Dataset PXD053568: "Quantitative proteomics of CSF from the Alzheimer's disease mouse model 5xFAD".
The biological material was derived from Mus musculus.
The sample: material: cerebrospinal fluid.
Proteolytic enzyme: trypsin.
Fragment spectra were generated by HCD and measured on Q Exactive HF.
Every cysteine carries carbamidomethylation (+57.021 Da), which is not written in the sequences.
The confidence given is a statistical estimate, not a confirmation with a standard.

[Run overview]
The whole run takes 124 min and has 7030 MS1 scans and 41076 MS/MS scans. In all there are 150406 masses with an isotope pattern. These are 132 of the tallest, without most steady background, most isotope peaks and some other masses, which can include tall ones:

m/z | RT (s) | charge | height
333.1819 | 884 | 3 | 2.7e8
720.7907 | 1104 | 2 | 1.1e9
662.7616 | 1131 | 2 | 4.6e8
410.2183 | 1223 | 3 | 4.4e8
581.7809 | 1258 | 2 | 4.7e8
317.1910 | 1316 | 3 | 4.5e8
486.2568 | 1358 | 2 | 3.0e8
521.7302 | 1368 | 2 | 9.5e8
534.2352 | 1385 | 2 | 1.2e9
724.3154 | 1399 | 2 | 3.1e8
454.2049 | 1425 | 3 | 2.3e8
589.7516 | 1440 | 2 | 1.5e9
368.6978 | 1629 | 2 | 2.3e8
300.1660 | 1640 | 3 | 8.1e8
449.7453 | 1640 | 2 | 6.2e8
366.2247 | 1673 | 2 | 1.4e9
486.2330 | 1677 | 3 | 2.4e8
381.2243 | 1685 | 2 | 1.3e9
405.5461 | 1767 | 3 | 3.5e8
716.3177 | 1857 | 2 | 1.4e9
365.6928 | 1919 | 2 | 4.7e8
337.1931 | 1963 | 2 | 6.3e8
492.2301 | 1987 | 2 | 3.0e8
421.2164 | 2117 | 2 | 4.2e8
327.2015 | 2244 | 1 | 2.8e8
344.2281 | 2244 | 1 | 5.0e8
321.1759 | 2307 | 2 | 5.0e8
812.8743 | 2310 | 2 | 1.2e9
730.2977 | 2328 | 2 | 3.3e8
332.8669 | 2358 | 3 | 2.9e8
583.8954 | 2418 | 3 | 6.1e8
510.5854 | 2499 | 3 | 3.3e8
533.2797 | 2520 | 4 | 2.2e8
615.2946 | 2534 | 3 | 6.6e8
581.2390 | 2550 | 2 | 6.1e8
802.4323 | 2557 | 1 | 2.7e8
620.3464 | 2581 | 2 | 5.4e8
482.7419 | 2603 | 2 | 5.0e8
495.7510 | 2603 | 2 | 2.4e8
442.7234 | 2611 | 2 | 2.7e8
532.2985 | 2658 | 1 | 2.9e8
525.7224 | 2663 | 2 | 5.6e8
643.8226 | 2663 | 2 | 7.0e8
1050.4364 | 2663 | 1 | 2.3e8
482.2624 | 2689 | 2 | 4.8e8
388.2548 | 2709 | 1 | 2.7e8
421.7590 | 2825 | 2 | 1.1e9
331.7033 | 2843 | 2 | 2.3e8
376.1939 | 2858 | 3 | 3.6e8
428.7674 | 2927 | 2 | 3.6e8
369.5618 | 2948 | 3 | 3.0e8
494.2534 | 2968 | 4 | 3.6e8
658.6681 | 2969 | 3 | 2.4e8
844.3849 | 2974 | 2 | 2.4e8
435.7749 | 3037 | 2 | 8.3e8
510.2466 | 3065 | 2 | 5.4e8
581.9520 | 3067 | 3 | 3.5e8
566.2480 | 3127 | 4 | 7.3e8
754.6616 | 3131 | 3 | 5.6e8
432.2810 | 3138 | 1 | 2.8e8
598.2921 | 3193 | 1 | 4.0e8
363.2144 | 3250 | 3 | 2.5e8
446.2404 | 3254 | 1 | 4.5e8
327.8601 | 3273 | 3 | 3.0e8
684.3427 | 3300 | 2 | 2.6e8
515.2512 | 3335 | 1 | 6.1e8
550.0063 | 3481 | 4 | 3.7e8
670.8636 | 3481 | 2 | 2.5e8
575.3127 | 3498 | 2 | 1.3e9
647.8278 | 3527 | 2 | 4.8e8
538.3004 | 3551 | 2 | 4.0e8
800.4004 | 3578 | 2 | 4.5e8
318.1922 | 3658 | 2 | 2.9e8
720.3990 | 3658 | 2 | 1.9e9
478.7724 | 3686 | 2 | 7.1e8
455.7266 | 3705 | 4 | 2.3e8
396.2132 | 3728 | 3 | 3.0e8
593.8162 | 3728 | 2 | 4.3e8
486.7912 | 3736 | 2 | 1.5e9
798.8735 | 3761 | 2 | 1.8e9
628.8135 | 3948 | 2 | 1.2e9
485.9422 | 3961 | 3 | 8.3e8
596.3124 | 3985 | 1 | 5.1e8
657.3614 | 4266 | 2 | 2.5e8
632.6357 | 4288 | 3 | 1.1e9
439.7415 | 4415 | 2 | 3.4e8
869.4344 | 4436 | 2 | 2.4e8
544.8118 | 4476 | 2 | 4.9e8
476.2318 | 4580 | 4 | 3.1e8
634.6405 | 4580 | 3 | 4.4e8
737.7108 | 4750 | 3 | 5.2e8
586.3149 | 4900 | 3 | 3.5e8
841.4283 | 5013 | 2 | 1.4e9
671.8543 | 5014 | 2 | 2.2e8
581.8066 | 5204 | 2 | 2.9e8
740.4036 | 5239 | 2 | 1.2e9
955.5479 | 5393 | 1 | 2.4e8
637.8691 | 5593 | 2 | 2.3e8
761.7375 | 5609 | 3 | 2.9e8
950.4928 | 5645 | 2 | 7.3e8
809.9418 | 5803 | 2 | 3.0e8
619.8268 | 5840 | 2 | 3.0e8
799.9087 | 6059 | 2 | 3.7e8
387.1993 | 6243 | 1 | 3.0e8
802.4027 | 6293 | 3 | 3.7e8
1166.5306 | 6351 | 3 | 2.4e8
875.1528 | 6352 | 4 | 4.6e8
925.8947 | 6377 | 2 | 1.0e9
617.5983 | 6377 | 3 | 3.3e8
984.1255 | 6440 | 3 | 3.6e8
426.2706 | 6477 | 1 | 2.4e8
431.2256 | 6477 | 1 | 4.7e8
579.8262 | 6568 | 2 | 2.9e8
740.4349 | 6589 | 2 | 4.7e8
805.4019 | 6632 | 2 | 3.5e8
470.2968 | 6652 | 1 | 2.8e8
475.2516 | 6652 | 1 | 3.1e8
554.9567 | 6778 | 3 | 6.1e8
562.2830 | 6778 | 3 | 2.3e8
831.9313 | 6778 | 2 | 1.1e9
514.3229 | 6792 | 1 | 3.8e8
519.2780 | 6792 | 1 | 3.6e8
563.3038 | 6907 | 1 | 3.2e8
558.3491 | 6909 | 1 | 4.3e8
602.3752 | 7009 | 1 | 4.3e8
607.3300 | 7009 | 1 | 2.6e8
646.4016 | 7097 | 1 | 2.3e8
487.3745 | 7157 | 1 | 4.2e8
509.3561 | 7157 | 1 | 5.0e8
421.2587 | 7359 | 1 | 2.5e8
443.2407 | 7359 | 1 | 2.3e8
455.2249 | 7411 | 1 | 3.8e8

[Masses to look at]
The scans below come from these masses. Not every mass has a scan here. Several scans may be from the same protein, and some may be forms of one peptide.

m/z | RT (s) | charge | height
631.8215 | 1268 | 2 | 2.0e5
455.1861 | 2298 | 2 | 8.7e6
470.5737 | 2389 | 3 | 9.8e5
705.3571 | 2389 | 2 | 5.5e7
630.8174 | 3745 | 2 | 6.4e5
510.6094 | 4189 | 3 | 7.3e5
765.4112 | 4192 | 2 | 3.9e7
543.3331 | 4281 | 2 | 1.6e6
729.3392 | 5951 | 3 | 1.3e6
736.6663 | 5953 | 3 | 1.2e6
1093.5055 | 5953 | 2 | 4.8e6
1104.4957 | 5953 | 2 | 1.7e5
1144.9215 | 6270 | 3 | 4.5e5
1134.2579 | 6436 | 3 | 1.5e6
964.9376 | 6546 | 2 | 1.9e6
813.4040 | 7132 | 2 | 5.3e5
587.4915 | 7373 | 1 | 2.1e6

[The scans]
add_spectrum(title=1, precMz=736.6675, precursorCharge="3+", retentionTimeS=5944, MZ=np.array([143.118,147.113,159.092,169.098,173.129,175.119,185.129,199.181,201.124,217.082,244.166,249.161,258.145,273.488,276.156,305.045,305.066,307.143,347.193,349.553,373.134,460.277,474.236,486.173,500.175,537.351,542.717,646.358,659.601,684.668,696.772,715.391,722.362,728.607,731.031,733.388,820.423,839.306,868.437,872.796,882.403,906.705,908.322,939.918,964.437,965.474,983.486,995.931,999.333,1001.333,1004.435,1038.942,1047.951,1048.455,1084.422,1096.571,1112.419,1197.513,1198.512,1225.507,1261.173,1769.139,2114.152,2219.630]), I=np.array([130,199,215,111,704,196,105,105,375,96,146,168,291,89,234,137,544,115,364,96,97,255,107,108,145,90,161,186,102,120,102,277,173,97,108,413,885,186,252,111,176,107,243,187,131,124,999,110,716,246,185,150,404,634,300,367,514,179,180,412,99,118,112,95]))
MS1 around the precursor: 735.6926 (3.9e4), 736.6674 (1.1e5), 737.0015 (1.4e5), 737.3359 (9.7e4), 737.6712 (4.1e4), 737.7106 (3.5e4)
Interpretation: LSEDQEDCILYSSWLAEK plus a sodium ion in place of a proton (+21.982 Da), site not determined - probable, 90%
From: Murinoglobulin-1 (Mug1, P28665)
Peak assignments: 147.113 y(1), 159.092 immonium W, 173.129 a(2), 185.129 int(LA), 201.124 b(2), 217.082 int(SE), 258.145 y(2)-18, 276.156 y(2), 347.193 y(3), 373.134 int(EDQ), 460.277 y(4), 474.236 int(SSWL), 646.358 y(5), 733.388 y(6), 820.423 y(7), 839.306 b(7), 882.403 y(14)(2+), 939.918 y(15)(2+), 965.474 y(8)-18, 983.486 y(8), 995.931 y(16)-17(2+), 999.333 b(8), 1004.435 y(16)(2+), 1038.942 y(17)-18(2+), 1047.951 y(17)(2+), 1048.455 y(17)(2+)+i, 1084.422 a(9), 1096.571 y(9), 1112.419 b(9), 1197.513 a(10), 1198.512 a(10)+i, 1225.507 b(10)

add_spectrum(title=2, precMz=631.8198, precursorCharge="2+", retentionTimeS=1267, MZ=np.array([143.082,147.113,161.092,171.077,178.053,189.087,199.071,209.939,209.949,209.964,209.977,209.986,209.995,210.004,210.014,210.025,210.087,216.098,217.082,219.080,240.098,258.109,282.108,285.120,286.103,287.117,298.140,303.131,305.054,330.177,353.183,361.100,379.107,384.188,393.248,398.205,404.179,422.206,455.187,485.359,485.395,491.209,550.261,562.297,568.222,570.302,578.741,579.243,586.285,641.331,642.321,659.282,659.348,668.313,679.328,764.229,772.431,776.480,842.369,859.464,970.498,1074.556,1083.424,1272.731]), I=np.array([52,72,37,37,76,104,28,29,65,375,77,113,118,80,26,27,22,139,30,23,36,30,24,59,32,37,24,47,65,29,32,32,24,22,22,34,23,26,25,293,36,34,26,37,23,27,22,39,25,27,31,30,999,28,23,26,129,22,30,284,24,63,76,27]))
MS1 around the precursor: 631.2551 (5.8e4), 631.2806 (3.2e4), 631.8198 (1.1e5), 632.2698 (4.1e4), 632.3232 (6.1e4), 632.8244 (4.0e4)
Interpretation: STSQSLPASQTR - probable, 90%
From: Murinoglobulin-1 (Mug1, P28665)
Peak assignments: 161.092 a(2), 171.077 b(2)-18, 189.087 b(2), 216.098 int(SQ), 258.109 b(3)-18, 285.120 int(SQS-18), 303.131 int(SQS), 330.177 y(6)(2+), 384.188 int(PASQ), 404.179 b(4), 491.209 b(5), 562.297 y(5), 586.285 b(6)-18, 641.331 y(6)-18, 642.321 y(6)-17, 659.348 y(6), 772.431 y(7), 859.464 y(8), 970.498 y(9)-17, 1074.556 y(10)

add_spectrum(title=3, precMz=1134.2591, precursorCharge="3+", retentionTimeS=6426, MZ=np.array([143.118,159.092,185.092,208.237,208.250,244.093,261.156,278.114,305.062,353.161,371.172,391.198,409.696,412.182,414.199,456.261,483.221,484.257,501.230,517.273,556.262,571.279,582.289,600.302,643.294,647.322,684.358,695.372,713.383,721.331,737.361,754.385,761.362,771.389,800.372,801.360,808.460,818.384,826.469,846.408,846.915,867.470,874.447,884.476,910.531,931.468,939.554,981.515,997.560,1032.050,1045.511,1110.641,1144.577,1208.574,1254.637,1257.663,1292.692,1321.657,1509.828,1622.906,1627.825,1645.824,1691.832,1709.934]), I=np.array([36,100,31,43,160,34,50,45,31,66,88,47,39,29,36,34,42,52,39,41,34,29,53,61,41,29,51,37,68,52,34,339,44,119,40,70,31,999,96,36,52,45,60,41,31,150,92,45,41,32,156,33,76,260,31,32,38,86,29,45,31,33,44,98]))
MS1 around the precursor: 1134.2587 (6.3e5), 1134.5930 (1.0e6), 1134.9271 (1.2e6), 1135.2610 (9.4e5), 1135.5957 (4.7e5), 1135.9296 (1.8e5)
Interpretation: AVDQSVLLLKPESELSPSWIYNLPGM(+15.99)QQNK - secure, 99%
From: Murinoglobulin-1 (Mug1, P28665)
Peak assignments: 143.118 a(2), 159.092 immonium W, 185.092 int(SP), 244.093 int(DQ), 261.156 y(2), 278.114 int(YN), 353.161 int(PSW-18), 371.172 int(PSW), 391.198 int(IYN), 409.696 y(7)(2+), 414.199 b(4), 483.221 b(5)-18, 484.257 int(PSWI), 501.230 b(5), 517.273 y(4), 556.262 int(PESEL), 582.289 b(6)-18, 600.302 b(6), 643.294 int(PESELS), 647.322 int(PSWIY), 695.372 b(7)-18, 713.383 b(7), 721.331 y(6), 754.385 y(7)-64, 761.362 int(PSWIYN), 801.360 y(7)-17, 808.460 b(8)-18, 818.384 y(7), 826.469 b(8), 846.408 y(14)(2+), 846.915 y(14)(2+)+i, 867.470 y(8)-64, 931.468 y(8), 939.554 b(9), 981.515 y(9)-64, 1032.050 b(19)-17(2+), 1045.511 y(9), 1144.577 y(10)-64, 1208.574 y(10), 1257.663 y(11)-64, 1321.657 y(11), 1509.828 b(14), 1622.906 b(15), 1627.825 b(29)(2+), 1691.832 y(14), 1709.934 b(16)

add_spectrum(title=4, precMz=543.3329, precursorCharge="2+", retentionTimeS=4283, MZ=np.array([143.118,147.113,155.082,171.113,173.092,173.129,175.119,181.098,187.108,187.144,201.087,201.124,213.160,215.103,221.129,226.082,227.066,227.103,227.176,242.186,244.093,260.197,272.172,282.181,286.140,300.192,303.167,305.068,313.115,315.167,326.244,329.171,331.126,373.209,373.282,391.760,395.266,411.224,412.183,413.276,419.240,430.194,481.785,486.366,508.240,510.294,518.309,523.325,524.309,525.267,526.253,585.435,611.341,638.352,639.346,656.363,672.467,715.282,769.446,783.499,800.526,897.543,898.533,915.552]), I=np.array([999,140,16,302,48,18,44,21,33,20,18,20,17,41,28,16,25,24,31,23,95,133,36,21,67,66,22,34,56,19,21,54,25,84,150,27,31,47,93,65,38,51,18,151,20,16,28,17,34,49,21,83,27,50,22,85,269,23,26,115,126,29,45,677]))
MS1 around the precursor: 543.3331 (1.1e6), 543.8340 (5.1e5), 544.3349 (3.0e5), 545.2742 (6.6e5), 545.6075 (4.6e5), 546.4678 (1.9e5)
Interpretation: AVDQSVLLLK - secure, 99%
From: Murinoglobulin-1 (Mug1, P28665) (or a close relative)
Peak assignments: 143.118 a(2), 147.113 y(1), 171.113 b(2), 187.108 int(SV), 213.160 int(VL), 215.103 int(VD), 227.176 int(LL), 242.186 y(2)-18, 244.093 int(DQ), 260.197 y(2), 282.181 int(SVL-18), 286.140 b(3), 300.192 int(SVL), 313.115 int(DQS-18), 315.167 int(QSV), 326.244 int(VLL), 331.126 int(DQS), 373.282 y(3), 391.760 y(7)-18(2+), 413.276 int(SVLL), 430.194 int(VDQS), 486.366 y(4), 585.435 y(5), 672.467 y(6), 783.499 y(7)-17, 800.526 y(7), 897.543 y(8)-18, 898.533 y(8)-17, 915.552 y(8)

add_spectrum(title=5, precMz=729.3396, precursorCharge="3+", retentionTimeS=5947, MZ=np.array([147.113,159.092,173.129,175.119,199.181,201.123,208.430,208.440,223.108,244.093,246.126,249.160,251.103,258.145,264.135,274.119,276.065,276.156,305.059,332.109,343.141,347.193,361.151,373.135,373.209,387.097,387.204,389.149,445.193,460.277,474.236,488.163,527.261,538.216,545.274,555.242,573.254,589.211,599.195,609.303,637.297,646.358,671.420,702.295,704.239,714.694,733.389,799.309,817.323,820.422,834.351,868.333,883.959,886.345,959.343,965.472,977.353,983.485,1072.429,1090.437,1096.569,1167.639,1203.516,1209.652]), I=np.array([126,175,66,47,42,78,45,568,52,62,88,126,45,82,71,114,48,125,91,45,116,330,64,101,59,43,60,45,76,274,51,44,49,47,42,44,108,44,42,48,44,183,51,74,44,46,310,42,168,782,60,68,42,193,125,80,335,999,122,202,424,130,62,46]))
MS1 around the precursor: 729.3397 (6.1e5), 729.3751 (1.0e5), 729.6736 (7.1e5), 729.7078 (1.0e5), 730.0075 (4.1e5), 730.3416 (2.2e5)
Compared with scan 1, this peptide measures about 21.98 Da lighter. Shared peaks include that scan's y(2), y(3), y(4), y(5), y(6), y(7), y(8) and y(9). Shifted by that mass: scan 1's b(7) to 817.323, b(8) to 977.353, b(9) to 1090.437, b(10) to 1203.516.
Interpretation: LSEDQEDCILYSSWLAEK - secure, 99%
From: Murinoglobulin-1 (Mug1, P28665)
Peak assignments: 147.113 y(1), 159.092 immonium W, 173.129 a(2), 201.123 b(2), 223.108 int(YS-28), 244.093 int(DQ), 246.126 int(SW-28), 251.103 int(YS), 258.145 y(2)-18, 274.119 int(SW), 276.065 int(DC), 276.156 y(2), 332.109 int(SED), 343.141 int(SSW-18), 347.193 y(3), 361.151 int(SSW), 373.135 int(EDQ), 387.204 int(CIL), 389.149 int(DCI), 445.193 b(4), 460.277 y(4), 474.236 int(SSWL), 488.163 int(DQED), 555.242 b(5)-18, 573.254 b(5), 646.358 y(5), 702.295 b(6), 733.389 y(6), 799.309 b(7)-18, 817.323 b(7), 820.422 y(7), 959.343 b(8)-18, 965.472 y(8)-18, 977.353 b(8), 983.485 y(8), 1072.429 b(9)-18, 1090.437 b(9), 1096.569 y(9), 1203.516 b(10), 1209.652 y(10)

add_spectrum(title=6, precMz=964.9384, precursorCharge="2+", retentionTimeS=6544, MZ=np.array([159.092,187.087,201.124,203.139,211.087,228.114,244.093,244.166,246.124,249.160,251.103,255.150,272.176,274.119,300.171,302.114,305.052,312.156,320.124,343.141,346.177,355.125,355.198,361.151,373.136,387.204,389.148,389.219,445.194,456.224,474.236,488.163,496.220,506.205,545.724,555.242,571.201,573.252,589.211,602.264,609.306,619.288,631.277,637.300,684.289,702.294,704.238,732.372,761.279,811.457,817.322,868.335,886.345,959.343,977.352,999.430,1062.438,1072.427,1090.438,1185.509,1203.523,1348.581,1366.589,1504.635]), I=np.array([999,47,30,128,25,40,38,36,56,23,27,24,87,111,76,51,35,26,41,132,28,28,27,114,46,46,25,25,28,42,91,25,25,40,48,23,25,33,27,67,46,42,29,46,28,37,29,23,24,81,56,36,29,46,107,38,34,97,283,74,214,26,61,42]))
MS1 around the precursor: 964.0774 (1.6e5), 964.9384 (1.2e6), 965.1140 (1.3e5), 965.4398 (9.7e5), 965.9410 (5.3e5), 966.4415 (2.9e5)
Against scan 5, the neutral mass is about 257.13 Da lighter. The peaks in common include that scan's b(2), b(4), b(5), b(6), b(7), b(8), b(9) and b(10). Shifted by that mass: that scan's y(4) to 203.139 (y(2) here), y(5) to 389.219 (y(3) here).
Interpretation: LSEDQEDCILYSSWLA - secure, 99%
From: Murinoglobulin-1 (Mug1, P28665)
Peak assignments: 159.092 immonium W, 201.124 b(2), 203.139 y(2), 244.093 int(DQ), 246.124 int(SW-28), 251.103 int(YS), 272.176 int(WL-28), 274.119 int(SW), 300.171 int(WL), 312.156 b(3)-18, 343.141 int(SSW-18), 355.125 int(EDQ-18), 361.151 int(SSW), 373.136 int(EDQ), 387.204 int(CIL), 389.148 int(DCI), 389.219 y(3), 445.194 b(4), 474.236 int(SSWL), 488.163 int(DQED), 555.242 b(5)-18, 573.252 b(5), 684.289 b(6)-18, 702.294 b(6), 817.322 b(7), 959.343 b(8)-18, 977.352 b(8), 1062.438 a(9), 1072.427 b(9)-18, 1090.438 b(9), 1185.509 b(10)-18, 1203.523 b(10), 1348.581 b(11)-18, 1366.589 b(11)

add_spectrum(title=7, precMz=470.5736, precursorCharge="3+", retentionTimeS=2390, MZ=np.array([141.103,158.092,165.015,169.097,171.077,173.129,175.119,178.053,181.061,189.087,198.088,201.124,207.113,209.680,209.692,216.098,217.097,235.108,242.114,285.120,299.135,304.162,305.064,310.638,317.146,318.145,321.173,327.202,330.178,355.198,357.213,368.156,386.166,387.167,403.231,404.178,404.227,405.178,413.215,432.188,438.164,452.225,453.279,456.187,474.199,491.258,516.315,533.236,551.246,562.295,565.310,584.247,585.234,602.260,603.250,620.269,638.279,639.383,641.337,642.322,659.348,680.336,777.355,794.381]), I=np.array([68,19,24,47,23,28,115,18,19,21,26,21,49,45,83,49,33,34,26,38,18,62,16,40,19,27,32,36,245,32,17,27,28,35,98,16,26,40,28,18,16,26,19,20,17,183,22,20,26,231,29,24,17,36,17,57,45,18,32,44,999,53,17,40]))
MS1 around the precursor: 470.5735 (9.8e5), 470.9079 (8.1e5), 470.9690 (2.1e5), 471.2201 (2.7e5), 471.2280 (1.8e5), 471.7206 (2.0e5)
Against scan 2, this peptide measures about 147.07 Da heavier. Recurring here: scan 2's y(5), y(6) and y(6)(2+). Moved by the same mass: that scan's b(4) to 551.246 (b(5) here), b(5) to 638.279 (b(6) here).
Interpretation: FSTSQSLPASQTR - secure, 99%
From: Murinoglobulin-1 (Mug1, P28665)
Peak assignments: 141.103 int(PA-28), 158.092 y(1)-17, 169.097 int(PA), 171.077 int(ST-18), 173.129 int(SL-28), 175.119 y(1), 189.087 int(ST), 198.088 int(SQ-18), 201.124 int(SL), 207.113 a(2), 216.098 int(SQ), 217.097 b(2)-18, 235.108 b(2), 299.135 int(TSQ-18), 317.146 int(TSQ), 318.145 b(3)-18, 321.173 y(6)-18(2+), 330.178 y(6)(2+), 404.178 int(STSQ), 404.227 y(3), 405.178 b(4)-18, 491.258 y(4), 533.236 b(5)-18, 551.246 b(5), 562.295 y(5), 620.269 b(6)-18, 638.279 b(6), 641.337 y(6)-18, 642.322 y(6)-17, 659.348 y(6)

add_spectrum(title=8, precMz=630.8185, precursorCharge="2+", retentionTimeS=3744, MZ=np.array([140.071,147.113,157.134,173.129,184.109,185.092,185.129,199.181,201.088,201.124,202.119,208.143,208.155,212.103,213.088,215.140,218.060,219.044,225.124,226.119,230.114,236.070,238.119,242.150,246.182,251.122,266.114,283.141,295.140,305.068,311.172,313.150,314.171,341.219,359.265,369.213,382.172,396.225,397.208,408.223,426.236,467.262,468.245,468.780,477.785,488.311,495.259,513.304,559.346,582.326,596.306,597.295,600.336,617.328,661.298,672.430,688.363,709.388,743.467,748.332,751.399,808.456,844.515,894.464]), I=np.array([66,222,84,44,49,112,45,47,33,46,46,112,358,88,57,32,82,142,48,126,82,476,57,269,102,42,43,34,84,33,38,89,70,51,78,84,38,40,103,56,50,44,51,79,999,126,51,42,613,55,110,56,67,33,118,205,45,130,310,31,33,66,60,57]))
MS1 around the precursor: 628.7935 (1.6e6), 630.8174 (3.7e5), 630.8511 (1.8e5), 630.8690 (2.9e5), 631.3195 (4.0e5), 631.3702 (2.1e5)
Interpretation: LQVTASPQSLCG - probable, 90%
From: Murinoglobulin-1 (Mug1, P28665) (or a close relative)
Peak assignments: 218.060 y(2)-18, 225.124 b(2)-17, 236.070 y(2), 242.150 b(2), 341.219 b(3), 513.304 b(5), 582.326 b(6)-18, 600.336 b(6), 661.298 y(6), 748.332 y(7), 894.464 b(9)-18

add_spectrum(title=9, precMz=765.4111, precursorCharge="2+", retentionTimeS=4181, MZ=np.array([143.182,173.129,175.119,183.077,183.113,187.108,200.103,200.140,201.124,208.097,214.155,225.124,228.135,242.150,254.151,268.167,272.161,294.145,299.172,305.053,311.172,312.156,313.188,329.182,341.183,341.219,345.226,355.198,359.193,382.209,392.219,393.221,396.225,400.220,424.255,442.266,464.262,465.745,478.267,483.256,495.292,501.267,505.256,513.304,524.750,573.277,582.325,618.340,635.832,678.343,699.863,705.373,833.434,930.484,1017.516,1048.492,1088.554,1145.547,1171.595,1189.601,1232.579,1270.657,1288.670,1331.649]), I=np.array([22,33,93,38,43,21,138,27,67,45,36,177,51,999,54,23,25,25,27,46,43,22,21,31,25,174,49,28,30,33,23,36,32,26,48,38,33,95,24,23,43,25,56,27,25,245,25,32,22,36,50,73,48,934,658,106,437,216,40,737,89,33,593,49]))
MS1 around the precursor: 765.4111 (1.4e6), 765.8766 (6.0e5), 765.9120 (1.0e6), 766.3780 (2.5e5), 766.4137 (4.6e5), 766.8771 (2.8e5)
Relative to scan 8, this peptide measures about 269.19 Da heavier. The peaks in common include that scan's b(2), b(3) and b(5). Moved by the same mass: that scan's y(2) to 505.256 (y(4) here), y(6) to 930.484 (y(8) here), y(7) to 1017.516 (y(9) here).
Interpretation: LQVTASPQSLCGLR - secure, 99%
From: Murinoglobulin-1 (Mug1, P28665) (or a close relative)
Peak assignments: 173.129 int(VT-28), 175.119 y(1), 183.113 int(VT-18), 200.140 int(QV-28), 201.124 int(VT), 214.155 a(2), 225.124 b(2)-17, 228.135 int(QV), 242.150 b(2), 254.151 int(VTA-18), 272.161 int(VTA), 311.172 int(QVT-18), 329.182 int(QVT), 341.219 b(3), 345.226 y(3), 359.193 int(VTAS), 400.220 int(QVTA), 424.255 b(4)-18, 442.266 b(4), 465.745 y(8)(2+), 495.292 b(5)-18, 505.256 y(4), 513.304 b(5), 582.325 b(6)-18, 618.340 y(5), 635.832 y(12)-18(2+), 699.863 y(13)-18(2+), 705.373 y(6), 833.434 y(7), 930.484 y(8), 1017.516 y(9), 1088.554 y(10), 1171.595 y(11)-18, 1189.601 y(11), 1270.657 y(12)-18, 1288.670 y(12)

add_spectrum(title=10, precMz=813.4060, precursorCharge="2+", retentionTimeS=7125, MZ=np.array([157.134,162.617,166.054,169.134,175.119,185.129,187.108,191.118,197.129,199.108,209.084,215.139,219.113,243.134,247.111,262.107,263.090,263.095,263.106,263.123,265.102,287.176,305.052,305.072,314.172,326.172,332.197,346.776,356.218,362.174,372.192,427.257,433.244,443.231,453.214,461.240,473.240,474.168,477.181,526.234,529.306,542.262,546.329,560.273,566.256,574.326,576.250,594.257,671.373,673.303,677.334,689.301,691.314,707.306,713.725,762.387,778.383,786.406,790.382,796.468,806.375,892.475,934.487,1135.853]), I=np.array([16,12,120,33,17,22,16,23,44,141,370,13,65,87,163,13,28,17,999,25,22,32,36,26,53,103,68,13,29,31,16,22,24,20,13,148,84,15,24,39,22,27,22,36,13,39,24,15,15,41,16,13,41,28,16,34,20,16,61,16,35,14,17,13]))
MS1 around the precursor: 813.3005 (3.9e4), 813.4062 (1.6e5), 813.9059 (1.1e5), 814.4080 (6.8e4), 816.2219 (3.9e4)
Interpretation: FALEIPVEFSMVPM(+15.99) - probable, 95%
From: Murinoglobulin-1 (Mug1, P28665)
Peak assignments: 157.134 int(AL-28), 166.054 y(1), 169.134 int(PV-28), 185.129 int(AL), 191.118 a(2), 197.129 int(PV), 199.108 y(2)-64, 215.139 int(LE-28), 219.113 b(2), 243.134 int(LE), 263.106 y(2), 314.172 int(ALE), 326.172 int(PVE), 332.197 b(3), 356.218 int(LEI), 362.174 y(3), 427.257 int(ALEI), 433.244 a(4), 443.231 b(4)-18, 461.240 b(4), 473.240 int(PVEF), 546.329 a(5), 560.273 int(PVEFS), 574.326 b(5), 671.373 b(6), 691.314 int(PVEFSM)

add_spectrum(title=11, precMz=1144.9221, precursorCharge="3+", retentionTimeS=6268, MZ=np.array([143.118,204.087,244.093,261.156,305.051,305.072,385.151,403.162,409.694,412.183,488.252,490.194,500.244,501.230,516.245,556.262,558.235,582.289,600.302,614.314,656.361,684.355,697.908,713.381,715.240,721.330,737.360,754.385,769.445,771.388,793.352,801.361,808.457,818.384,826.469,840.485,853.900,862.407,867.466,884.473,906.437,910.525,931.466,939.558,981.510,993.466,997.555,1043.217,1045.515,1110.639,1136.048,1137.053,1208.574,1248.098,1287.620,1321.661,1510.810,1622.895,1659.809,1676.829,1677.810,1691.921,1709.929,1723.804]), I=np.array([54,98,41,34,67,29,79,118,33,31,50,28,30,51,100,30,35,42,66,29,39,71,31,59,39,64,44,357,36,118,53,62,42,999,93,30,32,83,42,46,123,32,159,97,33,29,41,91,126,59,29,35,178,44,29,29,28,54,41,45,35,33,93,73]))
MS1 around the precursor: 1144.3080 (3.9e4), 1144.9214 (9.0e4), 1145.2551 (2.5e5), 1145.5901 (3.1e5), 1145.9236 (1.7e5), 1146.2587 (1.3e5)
Interpretation: AVDQSVLLLKPESELSPSW(+31.99)IYNLPGM(+15.99)QQNK - outside chance, 35%
From: Murinoglobulin-1 (Mug1, P28665), if the peptide is right
Peak assignments: 143.118 a(2), 244.093 int(DQ), 261.156 y(2), 385.151 int(PSW(+31.99)-18), 403.162 int(PSW(+31.99)), 409.694 y(7)(2+), 488.252 int(YNLP), 490.194 int(SPSW(+31.99)), 500.244 y(4)-17, 501.230 b(5), 516.245 int(PSW(+31.99)I), 556.262 int(PESEL), 558.235 int(PGM(+15.99)QQ), 582.289 b(6)-18, 600.302 b(6), 713.381 b(7), 721.330 y(6), 754.385 y(7)-64, 793.352 int(PSW(+31.99)IYN), 801.361 y(7)-17, 808.457 b(8)-18, 818.384 y(7), 826.469 b(8), 853.900 y(14)-17(2+), 862.407 y(14)(2+), 867.466 y(8)-64, 931.466 y(8), 939.558 b(9), 981.510 y(9)-64, 1045.515 y(9), 1208.574 y(10), 1321.661 y(11), 1622.895 b(15), 1659.809 y(14)-64, 1691.921 b(16)-18, 1709.929 b(16), 1723.804 y(14)

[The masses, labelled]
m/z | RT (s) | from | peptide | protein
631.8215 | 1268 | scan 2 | STSQSLPASQTR | Mug1
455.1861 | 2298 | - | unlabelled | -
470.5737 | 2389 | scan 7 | FSTSQSLPASQTR | Mug1
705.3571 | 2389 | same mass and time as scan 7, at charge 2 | FSTSQSLPASQTR | Mug1
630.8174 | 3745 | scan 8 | LQVTASPQSLCG | Mug1 (or a close relative)
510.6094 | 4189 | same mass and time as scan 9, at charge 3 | LQVTASPQSLCGLR | Mug1 (or a close relative)
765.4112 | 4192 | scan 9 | LQVTASPQSLCGLR | Mug1 (or a close relative)
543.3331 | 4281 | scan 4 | AVDQSVLLLK | Mug1 (or a close relative)
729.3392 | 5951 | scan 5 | LSEDQEDCILYSSWLAEK | Mug1
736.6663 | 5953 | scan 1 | LSEDQEDCILYSSWLAEK and a sodium ion in place of a proton (+21.982 Da), position not fixed by the fragments | Mug1
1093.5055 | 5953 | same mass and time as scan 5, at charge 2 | LSEDQEDCILYSSWLAEK | Mug1
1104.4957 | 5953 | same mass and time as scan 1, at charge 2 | LSEDQEDCILYSSWLAEK with a sodium ion in place of a proton (+21.982 Da) (unlocalised) | Mug1
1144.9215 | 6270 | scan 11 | AVDQSVLLLKPESELSPSW(+31.99)IYNLPGM(+15.99)QQNK (only a guess) | Mug1, if the peptide is right
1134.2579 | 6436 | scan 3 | AVDQSVLLLKPESELSPSWIYNLPGM(+15.99)QQNK | Mug1
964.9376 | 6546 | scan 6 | LSEDQEDCILYSSWLA | Mug1
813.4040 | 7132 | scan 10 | FALEIPVEFSMVPM(+15.99) | Mug1
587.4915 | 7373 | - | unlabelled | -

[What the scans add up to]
- Scans 1, 2, 3, 4, 5, 6, 7, 8, 9 and 10: 9 peptides of Murinoglobulin-1 (Mug1, P28665). These scans cover residues 516-529, 564-620 and 627-644 of its 1476 residues. 3 of the peptides could also come from a close relative. Scan 11 may belong here too.